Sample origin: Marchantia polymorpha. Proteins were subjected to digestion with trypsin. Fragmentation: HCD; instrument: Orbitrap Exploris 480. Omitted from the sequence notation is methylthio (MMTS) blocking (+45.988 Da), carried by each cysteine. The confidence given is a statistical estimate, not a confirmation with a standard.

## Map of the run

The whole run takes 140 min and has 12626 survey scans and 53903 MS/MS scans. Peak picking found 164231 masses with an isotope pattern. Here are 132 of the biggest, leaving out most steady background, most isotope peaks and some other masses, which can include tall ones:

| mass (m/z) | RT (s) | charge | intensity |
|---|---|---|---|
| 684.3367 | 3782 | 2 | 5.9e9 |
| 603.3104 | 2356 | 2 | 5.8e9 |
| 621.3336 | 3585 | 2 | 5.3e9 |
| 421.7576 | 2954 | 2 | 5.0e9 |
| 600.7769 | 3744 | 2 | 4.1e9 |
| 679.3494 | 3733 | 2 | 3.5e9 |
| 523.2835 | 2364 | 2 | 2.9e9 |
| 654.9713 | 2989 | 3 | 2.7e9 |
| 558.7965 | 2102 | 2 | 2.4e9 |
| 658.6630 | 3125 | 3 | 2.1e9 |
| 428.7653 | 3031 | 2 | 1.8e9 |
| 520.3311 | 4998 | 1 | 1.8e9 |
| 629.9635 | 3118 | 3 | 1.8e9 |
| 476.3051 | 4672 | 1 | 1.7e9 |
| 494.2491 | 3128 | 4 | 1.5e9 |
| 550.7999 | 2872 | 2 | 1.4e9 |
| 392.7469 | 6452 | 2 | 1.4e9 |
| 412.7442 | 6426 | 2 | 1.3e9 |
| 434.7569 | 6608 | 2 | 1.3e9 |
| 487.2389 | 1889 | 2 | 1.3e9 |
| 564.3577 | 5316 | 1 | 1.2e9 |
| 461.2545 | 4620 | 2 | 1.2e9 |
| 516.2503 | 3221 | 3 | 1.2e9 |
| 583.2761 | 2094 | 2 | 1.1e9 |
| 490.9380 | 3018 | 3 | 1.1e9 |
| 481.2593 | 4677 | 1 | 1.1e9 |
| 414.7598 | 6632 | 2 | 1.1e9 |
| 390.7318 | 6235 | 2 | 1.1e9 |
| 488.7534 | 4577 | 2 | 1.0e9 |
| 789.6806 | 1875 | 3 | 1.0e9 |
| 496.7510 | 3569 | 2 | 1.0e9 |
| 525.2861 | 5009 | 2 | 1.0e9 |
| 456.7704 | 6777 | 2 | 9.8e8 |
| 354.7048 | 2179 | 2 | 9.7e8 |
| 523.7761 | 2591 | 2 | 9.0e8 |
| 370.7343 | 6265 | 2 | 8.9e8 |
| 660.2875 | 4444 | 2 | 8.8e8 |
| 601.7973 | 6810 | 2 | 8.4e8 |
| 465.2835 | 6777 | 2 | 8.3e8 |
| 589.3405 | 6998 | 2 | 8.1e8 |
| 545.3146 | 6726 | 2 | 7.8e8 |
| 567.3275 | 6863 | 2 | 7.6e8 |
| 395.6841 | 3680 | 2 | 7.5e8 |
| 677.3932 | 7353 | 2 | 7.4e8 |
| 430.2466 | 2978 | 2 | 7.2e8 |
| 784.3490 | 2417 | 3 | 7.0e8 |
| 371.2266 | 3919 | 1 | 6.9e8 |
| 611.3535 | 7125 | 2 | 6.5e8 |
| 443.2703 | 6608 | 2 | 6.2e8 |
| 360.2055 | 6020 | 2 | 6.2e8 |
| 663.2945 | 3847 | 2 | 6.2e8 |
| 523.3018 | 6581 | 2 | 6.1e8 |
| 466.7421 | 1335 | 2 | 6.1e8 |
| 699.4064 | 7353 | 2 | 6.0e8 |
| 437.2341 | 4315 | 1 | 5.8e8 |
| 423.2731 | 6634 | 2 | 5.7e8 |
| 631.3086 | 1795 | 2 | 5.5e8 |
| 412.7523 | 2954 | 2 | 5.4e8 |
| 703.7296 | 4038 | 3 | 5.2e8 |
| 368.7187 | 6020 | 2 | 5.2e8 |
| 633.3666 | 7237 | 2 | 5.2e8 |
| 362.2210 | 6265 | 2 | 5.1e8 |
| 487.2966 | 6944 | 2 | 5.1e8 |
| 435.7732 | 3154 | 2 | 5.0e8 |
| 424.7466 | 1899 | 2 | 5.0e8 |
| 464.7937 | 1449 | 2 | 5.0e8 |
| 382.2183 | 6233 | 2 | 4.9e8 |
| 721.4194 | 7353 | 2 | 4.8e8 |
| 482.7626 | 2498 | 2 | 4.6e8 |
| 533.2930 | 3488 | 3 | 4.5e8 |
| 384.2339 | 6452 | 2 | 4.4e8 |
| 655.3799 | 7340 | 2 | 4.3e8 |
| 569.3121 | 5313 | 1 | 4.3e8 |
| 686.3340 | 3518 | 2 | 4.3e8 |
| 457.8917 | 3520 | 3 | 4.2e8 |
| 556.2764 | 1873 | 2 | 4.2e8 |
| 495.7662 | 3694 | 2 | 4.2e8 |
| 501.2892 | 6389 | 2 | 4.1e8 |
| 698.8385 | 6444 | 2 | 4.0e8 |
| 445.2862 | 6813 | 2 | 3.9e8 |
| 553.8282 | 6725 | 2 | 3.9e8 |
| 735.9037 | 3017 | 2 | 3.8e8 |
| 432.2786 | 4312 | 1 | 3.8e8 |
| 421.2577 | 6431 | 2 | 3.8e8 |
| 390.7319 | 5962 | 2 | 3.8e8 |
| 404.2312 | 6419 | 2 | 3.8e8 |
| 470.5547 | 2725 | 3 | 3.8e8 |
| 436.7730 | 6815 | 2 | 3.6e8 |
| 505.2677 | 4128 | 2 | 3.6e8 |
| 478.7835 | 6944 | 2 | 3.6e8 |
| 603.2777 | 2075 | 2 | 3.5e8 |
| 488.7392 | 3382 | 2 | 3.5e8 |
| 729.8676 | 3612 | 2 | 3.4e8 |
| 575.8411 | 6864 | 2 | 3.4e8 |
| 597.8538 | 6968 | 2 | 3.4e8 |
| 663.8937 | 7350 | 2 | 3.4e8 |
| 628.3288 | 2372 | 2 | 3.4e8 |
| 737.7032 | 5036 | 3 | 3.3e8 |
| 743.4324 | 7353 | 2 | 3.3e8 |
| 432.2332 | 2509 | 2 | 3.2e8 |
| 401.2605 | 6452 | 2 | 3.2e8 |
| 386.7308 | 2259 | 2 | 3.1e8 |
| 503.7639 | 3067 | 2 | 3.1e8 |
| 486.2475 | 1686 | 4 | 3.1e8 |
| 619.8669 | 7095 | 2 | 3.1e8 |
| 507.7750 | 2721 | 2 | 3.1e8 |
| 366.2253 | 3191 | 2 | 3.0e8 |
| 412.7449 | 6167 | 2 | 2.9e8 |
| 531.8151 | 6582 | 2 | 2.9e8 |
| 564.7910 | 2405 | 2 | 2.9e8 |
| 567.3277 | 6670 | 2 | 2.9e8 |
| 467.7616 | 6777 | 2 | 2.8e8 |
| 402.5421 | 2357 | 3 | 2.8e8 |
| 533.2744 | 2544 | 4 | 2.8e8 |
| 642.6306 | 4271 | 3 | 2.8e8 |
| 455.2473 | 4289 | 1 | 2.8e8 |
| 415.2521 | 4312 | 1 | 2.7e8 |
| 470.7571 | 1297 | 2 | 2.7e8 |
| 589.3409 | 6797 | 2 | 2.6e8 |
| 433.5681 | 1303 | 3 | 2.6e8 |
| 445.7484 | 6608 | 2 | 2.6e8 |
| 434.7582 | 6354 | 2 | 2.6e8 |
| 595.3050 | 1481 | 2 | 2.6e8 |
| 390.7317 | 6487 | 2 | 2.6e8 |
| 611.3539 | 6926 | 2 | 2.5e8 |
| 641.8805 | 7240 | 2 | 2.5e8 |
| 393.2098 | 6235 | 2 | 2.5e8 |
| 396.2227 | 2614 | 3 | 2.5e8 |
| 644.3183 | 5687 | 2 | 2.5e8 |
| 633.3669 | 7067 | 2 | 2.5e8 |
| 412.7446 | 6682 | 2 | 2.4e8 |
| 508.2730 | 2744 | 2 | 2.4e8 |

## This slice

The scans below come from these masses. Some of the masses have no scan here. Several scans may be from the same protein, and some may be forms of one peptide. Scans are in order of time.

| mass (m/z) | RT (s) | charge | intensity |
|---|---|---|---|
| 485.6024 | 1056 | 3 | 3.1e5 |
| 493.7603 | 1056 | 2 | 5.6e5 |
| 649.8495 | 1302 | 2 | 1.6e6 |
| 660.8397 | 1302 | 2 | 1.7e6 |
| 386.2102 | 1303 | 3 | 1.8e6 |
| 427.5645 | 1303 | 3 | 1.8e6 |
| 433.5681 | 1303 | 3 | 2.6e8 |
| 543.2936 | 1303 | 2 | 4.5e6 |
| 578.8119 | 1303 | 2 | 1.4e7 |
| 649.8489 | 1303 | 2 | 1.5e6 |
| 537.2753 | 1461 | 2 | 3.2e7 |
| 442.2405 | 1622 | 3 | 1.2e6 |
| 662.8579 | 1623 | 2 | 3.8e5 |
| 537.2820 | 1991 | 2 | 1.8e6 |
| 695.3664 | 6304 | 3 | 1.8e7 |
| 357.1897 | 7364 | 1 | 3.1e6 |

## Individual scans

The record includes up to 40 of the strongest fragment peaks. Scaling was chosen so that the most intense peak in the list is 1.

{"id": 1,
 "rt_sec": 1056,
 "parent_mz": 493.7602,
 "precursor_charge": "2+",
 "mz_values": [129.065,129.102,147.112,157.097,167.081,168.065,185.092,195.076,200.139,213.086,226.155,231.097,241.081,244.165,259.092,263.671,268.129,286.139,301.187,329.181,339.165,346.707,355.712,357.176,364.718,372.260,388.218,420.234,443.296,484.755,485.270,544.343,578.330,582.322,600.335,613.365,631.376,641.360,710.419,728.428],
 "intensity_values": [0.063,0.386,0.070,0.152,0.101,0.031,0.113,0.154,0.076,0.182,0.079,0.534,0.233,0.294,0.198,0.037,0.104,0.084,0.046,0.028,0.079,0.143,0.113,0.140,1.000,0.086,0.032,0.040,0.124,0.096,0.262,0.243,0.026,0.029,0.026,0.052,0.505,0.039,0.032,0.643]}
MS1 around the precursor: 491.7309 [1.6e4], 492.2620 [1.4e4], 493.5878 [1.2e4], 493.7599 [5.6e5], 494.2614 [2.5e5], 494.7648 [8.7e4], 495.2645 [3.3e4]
ID: EEPSTAKPK
Conf.: 0.99
Alternative assignments: -
Peak annotations:
mz,ion
129.10,y1-H2O
147.11,y1
157.10,int(PS-CO)
167.08,int(PS-H2O)
185.09,int(PS)
200.14,int(AK)
226.16,y2-H2O
231.10,a2
241.08,b2-H2O
244.17,y2
259.09,b2
263.67,y5-H2O++
268.13,int(PST-H2O)
286.14,int(PST)
301.19,int(TAK)
355.71,y7-H2O++
357.18,int(PSTA)
364.72,y7++
372.26,y3
388.22,int(STAK)
420.23,y8-H2O++
443.30,y4
484.76,precursor-H2O++
485.27,int(PSTAK)
544.34,y5
582.32,int(PSTAKP)
613.37,y6-H2O
631.38,y6
710.42,y7-H2O
728.43,y7

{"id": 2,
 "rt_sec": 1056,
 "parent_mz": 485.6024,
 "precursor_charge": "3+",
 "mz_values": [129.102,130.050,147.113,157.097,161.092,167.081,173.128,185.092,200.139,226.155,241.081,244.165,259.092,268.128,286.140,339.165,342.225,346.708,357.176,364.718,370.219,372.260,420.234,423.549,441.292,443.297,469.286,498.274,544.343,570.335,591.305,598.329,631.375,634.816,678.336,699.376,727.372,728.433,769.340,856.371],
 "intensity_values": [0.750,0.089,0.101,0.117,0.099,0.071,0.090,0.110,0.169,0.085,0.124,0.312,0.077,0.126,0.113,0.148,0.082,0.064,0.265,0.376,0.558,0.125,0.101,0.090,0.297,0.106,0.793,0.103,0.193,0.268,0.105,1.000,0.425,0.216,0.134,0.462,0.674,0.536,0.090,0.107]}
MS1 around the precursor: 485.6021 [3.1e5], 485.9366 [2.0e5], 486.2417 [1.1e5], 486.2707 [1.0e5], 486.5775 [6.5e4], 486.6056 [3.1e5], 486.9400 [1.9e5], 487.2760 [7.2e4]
Compared with scan 1, the neutral mass is about 468.28 Da heavier. The two peak together, so the shorter may have broken off the longer in the ion source. The peaks in common include scan 1's y1, y2, y3, y4, y5, y6, y7 and y7++. Shifted by that mass: scan 1's b2 to 727.37 (b7 here).
ID: RAAAVEEPSTAKPK
Conf.: 0.99
Alternative assignments: -
Peak annotations:
mz,ion
129.10,y1-H2O
147.11,y1
157.10,int(PS-CO)
167.08,int(PS-H2O)
185.09,int(PS)
200.14,int(AK)
226.16,y2-H2O
241.08,int(EE-H2O)
244.17,y2
259.09,int(EE)
268.13,int(PST-H2O)
286.14,int(PST)
342.23,a4
357.18,int(PSTA)
364.72,y7++
370.22,b4
372.26,y3
420.23,y8-H2O++
441.29,a5
443.30,y4
469.29,b5
544.34,y5
570.34,a6
598.33,b6
631.38,y6
699.38,a7
727.37,b7
728.43,y7

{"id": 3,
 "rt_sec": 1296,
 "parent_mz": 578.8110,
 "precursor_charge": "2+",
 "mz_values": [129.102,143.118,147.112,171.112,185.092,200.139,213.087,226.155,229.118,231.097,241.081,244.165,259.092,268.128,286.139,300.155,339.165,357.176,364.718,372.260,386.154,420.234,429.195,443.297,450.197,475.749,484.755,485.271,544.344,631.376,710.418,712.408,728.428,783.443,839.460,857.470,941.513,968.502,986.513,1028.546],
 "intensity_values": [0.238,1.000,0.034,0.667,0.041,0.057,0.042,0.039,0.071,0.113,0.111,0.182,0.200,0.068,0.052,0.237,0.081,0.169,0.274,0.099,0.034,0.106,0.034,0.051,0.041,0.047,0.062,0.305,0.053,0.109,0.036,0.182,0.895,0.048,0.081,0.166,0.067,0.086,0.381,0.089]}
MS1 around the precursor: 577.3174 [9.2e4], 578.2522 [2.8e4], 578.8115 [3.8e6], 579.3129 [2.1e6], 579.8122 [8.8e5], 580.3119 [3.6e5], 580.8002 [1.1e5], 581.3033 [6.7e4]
Relative to scan 1, the neutral mass is about 170.10 Da heavier. Recurring here: that scan's y1, y2, y3, y4, y5, y6, y7 and y7++. Shifted by that mass: that scan's b2 to 429.20 (b4 here).
ID: AVEEPSTAKPK
Conf.: 0.99
Alternative assignments: -
Peak annotations:
mz,ion
129.10,y1-H2O
143.12,a2
147.11,y1
171.11,b2
185.09,int(PS)
200.14,int(AK)
226.16,y2-H2O
229.12,int(VE)
231.10,int(EE-CO)
241.08,int(EE-H2O)
244.17,y2
259.09,int(EE)
268.13,int(PST-H2O)
286.14,int(PST)
300.16,b3
357.18,int(PSTA)
364.72,y7++
372.26,y3
420.23,y8-H2O++
429.20,b4
443.30,y4
484.76,y9-H2O++
485.27,int(PSTAK)
544.34,y5
631.38,y6
710.42,y7-H2O
728.43,y7
839.46,y8-H2O
857.47,y8
968.50,y9-H2O
986.51,y9

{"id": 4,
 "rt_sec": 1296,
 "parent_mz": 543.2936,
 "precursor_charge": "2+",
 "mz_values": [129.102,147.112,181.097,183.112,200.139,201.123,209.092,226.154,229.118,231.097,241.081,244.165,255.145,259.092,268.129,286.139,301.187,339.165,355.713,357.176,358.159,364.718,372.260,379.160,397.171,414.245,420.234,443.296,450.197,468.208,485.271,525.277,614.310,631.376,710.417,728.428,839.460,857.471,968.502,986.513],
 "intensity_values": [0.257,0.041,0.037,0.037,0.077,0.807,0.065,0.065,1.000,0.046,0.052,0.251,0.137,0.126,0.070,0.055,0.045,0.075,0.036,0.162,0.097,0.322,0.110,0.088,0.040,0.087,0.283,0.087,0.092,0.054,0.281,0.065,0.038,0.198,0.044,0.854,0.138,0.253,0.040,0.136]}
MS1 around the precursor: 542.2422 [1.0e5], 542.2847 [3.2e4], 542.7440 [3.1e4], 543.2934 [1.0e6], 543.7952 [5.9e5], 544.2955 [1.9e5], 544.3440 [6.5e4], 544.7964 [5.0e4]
Relative to scan 3, this peptide measures about 71.03 Da lighter. The two peak together, so the shorter may have broken off the longer in the ion source. Shared peaks include that scan's y2, y3, y4, y6, y7, y7++, y8 and y9. Shifted by that mass: that scan's b3 to 229.12 (b2 here), b4 to 358.16 (b3 here).
ID: VEEPSTAKPK
Conf.: 0.99
Alternative assignments: -
Peak annotations:
mz,ion
129.10,y1-H2O
147.11,y1
200.14,int(AK)
201.12,a2
226.15,y2-H2O
229.12,b2
231.10,int(EE-CO)
241.08,int(EE-H2O)
244.17,y2
259.09,int(EE)
268.13,int(PST-H2O)
286.14,int(PST)
301.19,int(TAK)
355.71,y7-H2O++
357.18,int(PSTA)
358.16,b3
364.72,y7++
372.26,y3
420.23,y8-H2O++
443.30,y4
485.27,int(PSTAK)
631.38,y6
710.42,y7-H2O
728.43,y7
839.46,y8-H2O
857.47,y8
968.50,y9-H2O
986.51,y9

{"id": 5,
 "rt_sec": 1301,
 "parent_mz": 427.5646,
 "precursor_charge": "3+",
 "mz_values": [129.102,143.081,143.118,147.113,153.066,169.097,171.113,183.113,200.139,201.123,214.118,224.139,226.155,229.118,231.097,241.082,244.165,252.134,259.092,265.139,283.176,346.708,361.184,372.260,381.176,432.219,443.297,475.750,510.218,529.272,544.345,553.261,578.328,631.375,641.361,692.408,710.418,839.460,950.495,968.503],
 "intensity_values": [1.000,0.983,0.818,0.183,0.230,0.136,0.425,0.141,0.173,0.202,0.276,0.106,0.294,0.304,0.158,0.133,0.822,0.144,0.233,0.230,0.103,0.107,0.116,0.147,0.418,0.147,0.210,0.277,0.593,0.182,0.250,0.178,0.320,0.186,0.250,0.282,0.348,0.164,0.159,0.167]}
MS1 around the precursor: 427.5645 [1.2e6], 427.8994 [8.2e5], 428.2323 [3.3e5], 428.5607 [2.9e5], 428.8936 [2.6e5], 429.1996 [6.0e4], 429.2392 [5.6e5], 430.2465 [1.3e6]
Compared with scan 3, the neutral mass is about 124.06 Da heavier. The two peak together, so the shorter may have broken off the longer in the ion source. The peaks in common include scan 3's y1, y2, y3, y4 and y5.
ID: AAAVEEPS[Dehydrated]TAKPK
Conf.: 0.55
Alternative assignments: AAAVEE[Dehydrated]PSTAKPK 0.15; AAAVE[Dehydrated]EPSTAKPK 0.05
The site of the modification is ambiguous.
Peak annotations, assuming the first:
mz,ion
129.10,y1-H2O
143.08,b2
147.11,y1
214.12,b3
226.16,y2-H2O
244.17,y2
346.71,y7-H2O++
372.26,y3
443.30,y4
475.75,y9-H2O++
544.35,y5
553.26,b6-H2O
692.41,y7-H2O
710.42,y7
839.46,y8
950.50,y9-H2O
968.50,y9

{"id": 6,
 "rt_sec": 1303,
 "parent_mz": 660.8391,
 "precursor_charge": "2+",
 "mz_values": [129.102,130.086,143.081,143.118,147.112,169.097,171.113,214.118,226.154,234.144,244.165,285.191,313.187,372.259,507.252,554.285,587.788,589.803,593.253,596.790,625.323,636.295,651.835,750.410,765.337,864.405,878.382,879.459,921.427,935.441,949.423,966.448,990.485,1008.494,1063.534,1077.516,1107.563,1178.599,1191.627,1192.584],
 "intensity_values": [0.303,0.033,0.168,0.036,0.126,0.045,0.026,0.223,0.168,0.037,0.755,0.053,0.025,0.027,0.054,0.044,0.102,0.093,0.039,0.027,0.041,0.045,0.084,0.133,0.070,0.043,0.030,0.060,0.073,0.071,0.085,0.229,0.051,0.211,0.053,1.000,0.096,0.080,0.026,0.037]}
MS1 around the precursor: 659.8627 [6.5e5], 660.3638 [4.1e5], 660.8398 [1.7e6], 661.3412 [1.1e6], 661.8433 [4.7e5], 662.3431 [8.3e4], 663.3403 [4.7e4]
Against scan 2, the neutral mass is about 134.12 Da lighter. Shared peaks include scan 2's y1, y2 and y3. Shifted by that mass: that scan's b7 to 593.25 (b6 here).
ID: AAAVEEPSTAKPK, carrying a sodium ion in place of a proton (+21.982 Da) at an undetermined site
Conf.: 0.90
Alternative assignments: -
Peak annotations:
mz,ion
129.10,y1-H2O
130.09,y1-NH3
143.08,b2
143.12,int(AV-CO)
147.11,y1
171.11,int(AV)
214.12,b3
226.15,y2-H2O
244.17,y2
285.19,a4
313.19,b4
372.26,y3
554.29,y10++
587.79,b12++
589.80,y11++
593.25,b6
625.32,y12++
651.84,precursor-H2O++
878.38,b9
879.46,y8
921.43,a10
949.42,b10
990.49,y9-H2O
1008.49,y9
1077.52,b11
1107.56,y10
1178.60,y11

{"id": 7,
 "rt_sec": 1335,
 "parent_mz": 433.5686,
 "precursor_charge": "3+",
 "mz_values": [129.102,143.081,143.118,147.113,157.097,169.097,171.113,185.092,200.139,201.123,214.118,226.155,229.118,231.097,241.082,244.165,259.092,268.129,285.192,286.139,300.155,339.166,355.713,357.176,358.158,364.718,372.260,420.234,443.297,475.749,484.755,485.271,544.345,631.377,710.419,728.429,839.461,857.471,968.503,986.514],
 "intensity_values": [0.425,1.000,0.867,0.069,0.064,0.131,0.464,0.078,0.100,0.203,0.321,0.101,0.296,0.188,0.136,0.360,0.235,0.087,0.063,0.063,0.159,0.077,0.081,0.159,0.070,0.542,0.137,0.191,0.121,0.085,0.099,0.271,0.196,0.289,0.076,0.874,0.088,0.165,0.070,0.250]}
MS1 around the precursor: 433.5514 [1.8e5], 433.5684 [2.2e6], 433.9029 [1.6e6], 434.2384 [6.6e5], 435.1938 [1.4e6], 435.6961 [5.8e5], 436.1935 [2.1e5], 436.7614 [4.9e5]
Against scan 6, the neutral mass is about 21.98 Da lighter. Shared peaks include that scan's b2, b3, y1, y2 and y3. Shifted by that mass: that scan's y8 to 857.47, y9 to 986.51.
ID: AAAVEEPSTAKPK
Conf.: 0.99
Alternative assignments: -
Peak annotations:
mz,ion
129.10,y1-H2O
143.08,b2
143.12,int(AV-CO)
147.11,y1
157.10,int(PS-CO)
171.11,int(AV)
185.09,int(PS)
200.14,int(AK)
201.12,int(VE-CO)
214.12,b3
226.16,y2-H2O
229.12,int(VE)
231.10,int(EE-CO)
241.08,int(EE-H2O)
244.17,y2
259.09,int(EE)
268.13,int(PST-H2O)
286.14,int(PST)
300.16,int(AVE)
355.71,y7-H2O++
357.18,int(PSTA)
358.16,int(VEE)
364.72,y7++
372.26,y3
420.23,y8-H2O++
443.30,y4
484.76,y9-H2O++
485.27,int(PSTAK)
544.35,y5
631.38,y6
710.42,y7-H2O
728.43,y7
839.46,y8-H2O
857.47,y8
968.50,y9-H2O
986.51,y9

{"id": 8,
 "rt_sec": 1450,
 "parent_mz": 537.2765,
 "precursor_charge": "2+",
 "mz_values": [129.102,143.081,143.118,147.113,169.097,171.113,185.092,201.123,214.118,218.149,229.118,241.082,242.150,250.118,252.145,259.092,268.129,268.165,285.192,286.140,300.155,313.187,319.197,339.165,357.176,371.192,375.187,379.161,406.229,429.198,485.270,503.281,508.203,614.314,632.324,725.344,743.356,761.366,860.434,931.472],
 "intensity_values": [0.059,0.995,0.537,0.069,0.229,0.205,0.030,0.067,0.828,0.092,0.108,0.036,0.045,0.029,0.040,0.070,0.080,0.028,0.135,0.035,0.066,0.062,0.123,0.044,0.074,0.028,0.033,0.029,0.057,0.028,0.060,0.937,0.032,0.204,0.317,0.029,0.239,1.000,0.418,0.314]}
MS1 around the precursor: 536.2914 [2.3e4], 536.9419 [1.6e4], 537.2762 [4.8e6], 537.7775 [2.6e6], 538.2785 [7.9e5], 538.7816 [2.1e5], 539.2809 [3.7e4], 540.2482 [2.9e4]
Against scan 7, this peptide measures about 225.15 Da lighter. Shared peaks include scan 7's b2, b3 and y1. Moved by the same mass, divided by the ion's charge: that scan's y4 to 218.15 (y2 here), y5 to 319.20 (y3 here), y6 to 406.23 (y4 here), y7 to 503.28 (y5 here), y7++ to 252.15 (y5++ here).
ID: AAAVEEPSTAK
Conf.: 0.99
Alternative assignments: -
Peak annotations:
mz,ion
129.10,y1-H2O
143.08,b2
143.12,int(AV-CO)
147.11,y1
171.11,int(AV)
185.09,int(PS)
201.12,y2-NH3
214.12,b3
218.15,y2
229.12,int(VE)
241.08,int(EE-H2O)
242.15,int(AAV)
252.15,y5++
259.09,int(EE)
268.13,int(PST-H2O)
285.19,a4
286.14,int(PST)
300.16,int(AVE)
313.19,b4
319.20,y3
357.18,int(PSTA)
371.19,int(AAVE)
406.23,y4
429.20,int(AVEE)
485.27,y5-H2O
503.28,y5
614.31,y6-H2O
632.32,y6
743.36,y7-H2O
761.37,y7
860.43,y8
931.47,y9

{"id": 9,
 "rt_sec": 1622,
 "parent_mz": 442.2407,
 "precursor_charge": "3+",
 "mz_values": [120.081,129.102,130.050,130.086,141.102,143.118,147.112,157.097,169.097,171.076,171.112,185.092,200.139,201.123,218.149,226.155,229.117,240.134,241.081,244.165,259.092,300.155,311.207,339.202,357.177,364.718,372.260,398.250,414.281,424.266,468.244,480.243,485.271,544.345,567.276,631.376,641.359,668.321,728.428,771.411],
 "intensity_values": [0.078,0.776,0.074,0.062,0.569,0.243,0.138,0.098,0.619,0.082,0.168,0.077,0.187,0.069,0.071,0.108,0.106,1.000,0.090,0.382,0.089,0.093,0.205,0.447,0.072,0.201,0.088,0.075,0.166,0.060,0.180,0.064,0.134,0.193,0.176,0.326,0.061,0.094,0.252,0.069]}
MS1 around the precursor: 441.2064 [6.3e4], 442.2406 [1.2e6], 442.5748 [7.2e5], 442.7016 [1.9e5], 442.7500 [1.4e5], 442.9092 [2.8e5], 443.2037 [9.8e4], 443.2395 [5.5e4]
Against scan 7, the neutral mass is about 26.02 Da heavier. The peaks in common include scan 7's y1, y2, y3, y5, y6, y7 and y7++. Shifted by that mass: scan 7's b2 to 169.10, b3 to 240.13.
ID: [Delta:H(2)C(2)]-AAAVEEPSTAKPK
Conf.: 0.90
Alternative assignments: -
Peak annotations:
mz,ion
129.10,y1-H2O
130.09,y1-NH3
141.10,a2
143.12,int(AV-CO)
147.11,y1
157.10,int(PS-CO)
169.10,b2
171.11,int(AV)
185.09,int(PS)
200.14,int(AK)
201.12,int(VE-CO)
226.16,y2-H2O
229.12,int(VE)
240.13,b3
241.08,int(EE-H2O)
244.17,y2
259.09,int(EE)
300.16,int(AVE)
311.21,a4
339.20,b4
357.18,int(PSTA)
364.72,y7++
372.26,y3
468.24,b5
485.27,int(PSTAK)
544.35,y5
631.38,y6
728.43,y7

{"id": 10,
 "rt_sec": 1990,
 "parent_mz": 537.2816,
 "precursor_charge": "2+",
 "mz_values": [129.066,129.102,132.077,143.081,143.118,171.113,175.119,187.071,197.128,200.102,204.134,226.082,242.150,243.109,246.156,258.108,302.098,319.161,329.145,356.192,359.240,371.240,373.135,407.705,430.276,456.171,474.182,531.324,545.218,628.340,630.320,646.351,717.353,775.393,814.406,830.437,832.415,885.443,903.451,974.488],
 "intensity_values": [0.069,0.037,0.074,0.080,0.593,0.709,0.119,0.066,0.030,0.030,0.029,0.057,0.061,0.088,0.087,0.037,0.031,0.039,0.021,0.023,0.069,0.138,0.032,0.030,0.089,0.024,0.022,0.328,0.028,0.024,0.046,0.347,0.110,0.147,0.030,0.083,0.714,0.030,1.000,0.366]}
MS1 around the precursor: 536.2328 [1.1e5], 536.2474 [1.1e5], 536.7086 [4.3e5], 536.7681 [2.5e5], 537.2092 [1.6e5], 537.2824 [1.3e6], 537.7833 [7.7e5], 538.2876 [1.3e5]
ID: VAAGEDTAIAR
Conf.: 0.99
Alternative assignments: -
Peak annotations:
mz,ion
129.07,int(AG)
143.08,int(AA)
143.12,a2
171.11,b2
175.12,y1
187.07,int(GE)
200.10,int(AAG)
242.15,b3
246.16,y2
258.11,int(AGE)
302.10,int(GED)
329.15,int(AAGE)
359.24,y3
373.14,int(AGED)
407.71,y8-H2O++
430.28,y4
531.32,y5
628.34,y6-H2O
646.35,y6
775.39,y7
814.41,y8-H2O
832.42,y8
885.44,y9-H2O
903.45,y9
974.49,y10

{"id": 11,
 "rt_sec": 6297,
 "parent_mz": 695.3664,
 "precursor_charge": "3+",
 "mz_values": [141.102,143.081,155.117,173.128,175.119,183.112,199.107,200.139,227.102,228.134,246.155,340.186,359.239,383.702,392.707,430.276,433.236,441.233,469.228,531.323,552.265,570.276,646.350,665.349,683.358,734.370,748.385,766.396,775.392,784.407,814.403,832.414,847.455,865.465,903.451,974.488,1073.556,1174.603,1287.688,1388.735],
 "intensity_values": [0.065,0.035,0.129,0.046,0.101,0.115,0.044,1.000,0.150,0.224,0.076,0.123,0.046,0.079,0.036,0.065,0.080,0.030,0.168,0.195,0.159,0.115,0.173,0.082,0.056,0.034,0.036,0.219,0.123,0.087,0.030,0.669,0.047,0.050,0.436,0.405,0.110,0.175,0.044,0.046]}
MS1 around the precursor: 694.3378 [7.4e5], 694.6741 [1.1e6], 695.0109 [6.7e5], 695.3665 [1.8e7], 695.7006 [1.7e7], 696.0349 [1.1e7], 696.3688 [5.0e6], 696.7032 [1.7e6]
Relative to scan 10, the neutral mass is about 1010.53 Da heavier. Shared peaks include that scan's y3, y4, y5, y6, y7, y8, y9 and y10.
ID: NIPELETITVAAGEDTAIAR
Conf.: 0.99
Alternative assignments: -
Peak annotations:
mz,ion
143.08,int(AA)
175.12,y1
199.11,int(PE-CO)
200.14,a2
227.10,int(PE)
228.13,b2
246.16,y2
340.19,int(IPE)
359.24,y3
430.28,y4
469.23,int(PELE)
531.32,y5
570.28,int(PELET)
646.35,y6
683.36,int(PELETI)
775.39,y7
814.40,y8-H2O
832.41,y8
903.45,y9
974.49,y10
1073.56,y11
1174.60,y12
1287.69,y13
1388.74,y14

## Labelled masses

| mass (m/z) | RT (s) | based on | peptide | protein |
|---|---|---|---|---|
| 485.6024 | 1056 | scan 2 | RAAAVEEPSTAKPK | Uncharacterized protein (A0A176W938) |
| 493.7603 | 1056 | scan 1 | EEPSTAKPK | Uncharacterized protein (A0A176W938) |
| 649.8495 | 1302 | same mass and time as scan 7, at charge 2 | AAAVEEPSTAKPK | Uncharacterized protein (A0A176W938) |
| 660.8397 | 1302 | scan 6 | AAAVEEPSTAKPK with a sodium ion in place of a proton (+21.982 Da) (unlocalised) | Uncharacterized protein (A0A176W938) |
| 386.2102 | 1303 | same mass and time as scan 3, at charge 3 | AVEEPSTAKPK | Uncharacterized protein (A0A176W938) |
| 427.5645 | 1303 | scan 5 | AAAVEEPS[Dehydrated]TAKPK (uncertain) | Uncharacterized protein (A0A176W938), if the peptide is right |
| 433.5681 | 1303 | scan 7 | AAAVEEPSTAKPK | Uncharacterized protein (A0A176W938) |
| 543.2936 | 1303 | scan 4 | VEEPSTAKPK | Uncharacterized protein (A0A176W938) |
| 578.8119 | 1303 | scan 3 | AVEEPSTAKPK | Uncharacterized protein (A0A176W938) |
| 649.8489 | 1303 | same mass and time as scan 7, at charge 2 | AAAVEEPSTAKPK | Uncharacterized protein (A0A176W938) |
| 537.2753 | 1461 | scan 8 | AAAVEEPSTAK | Uncharacterized protein (A0A176W938) |
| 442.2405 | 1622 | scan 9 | [Delta:H(2)C(2)]-AAAVEEPSTAKPK | Uncharacterized protein (A0A176W938) |
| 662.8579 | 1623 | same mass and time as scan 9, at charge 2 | [Delta:H(2)C(2)]-AAAVEEPSTAKPK | Uncharacterized protein (A0A176W938) |
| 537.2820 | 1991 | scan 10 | VAAGEDTAIAR | Uncharacterized protein (A0A176W938) |
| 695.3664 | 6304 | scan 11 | NIPELETITVAAGEDTAIAR | Uncharacterized protein (A0A176W938) |
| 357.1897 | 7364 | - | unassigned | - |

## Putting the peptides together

- Scans 1, 2, 3, 4, 6, 7, 8, 9, 10 and 11: 8 peptides of Uncharacterized protein (AXG93_4486s1110, A0A176W938). These scans cover residues 383-415 of its 557 residues. Scan 5 may belong here too.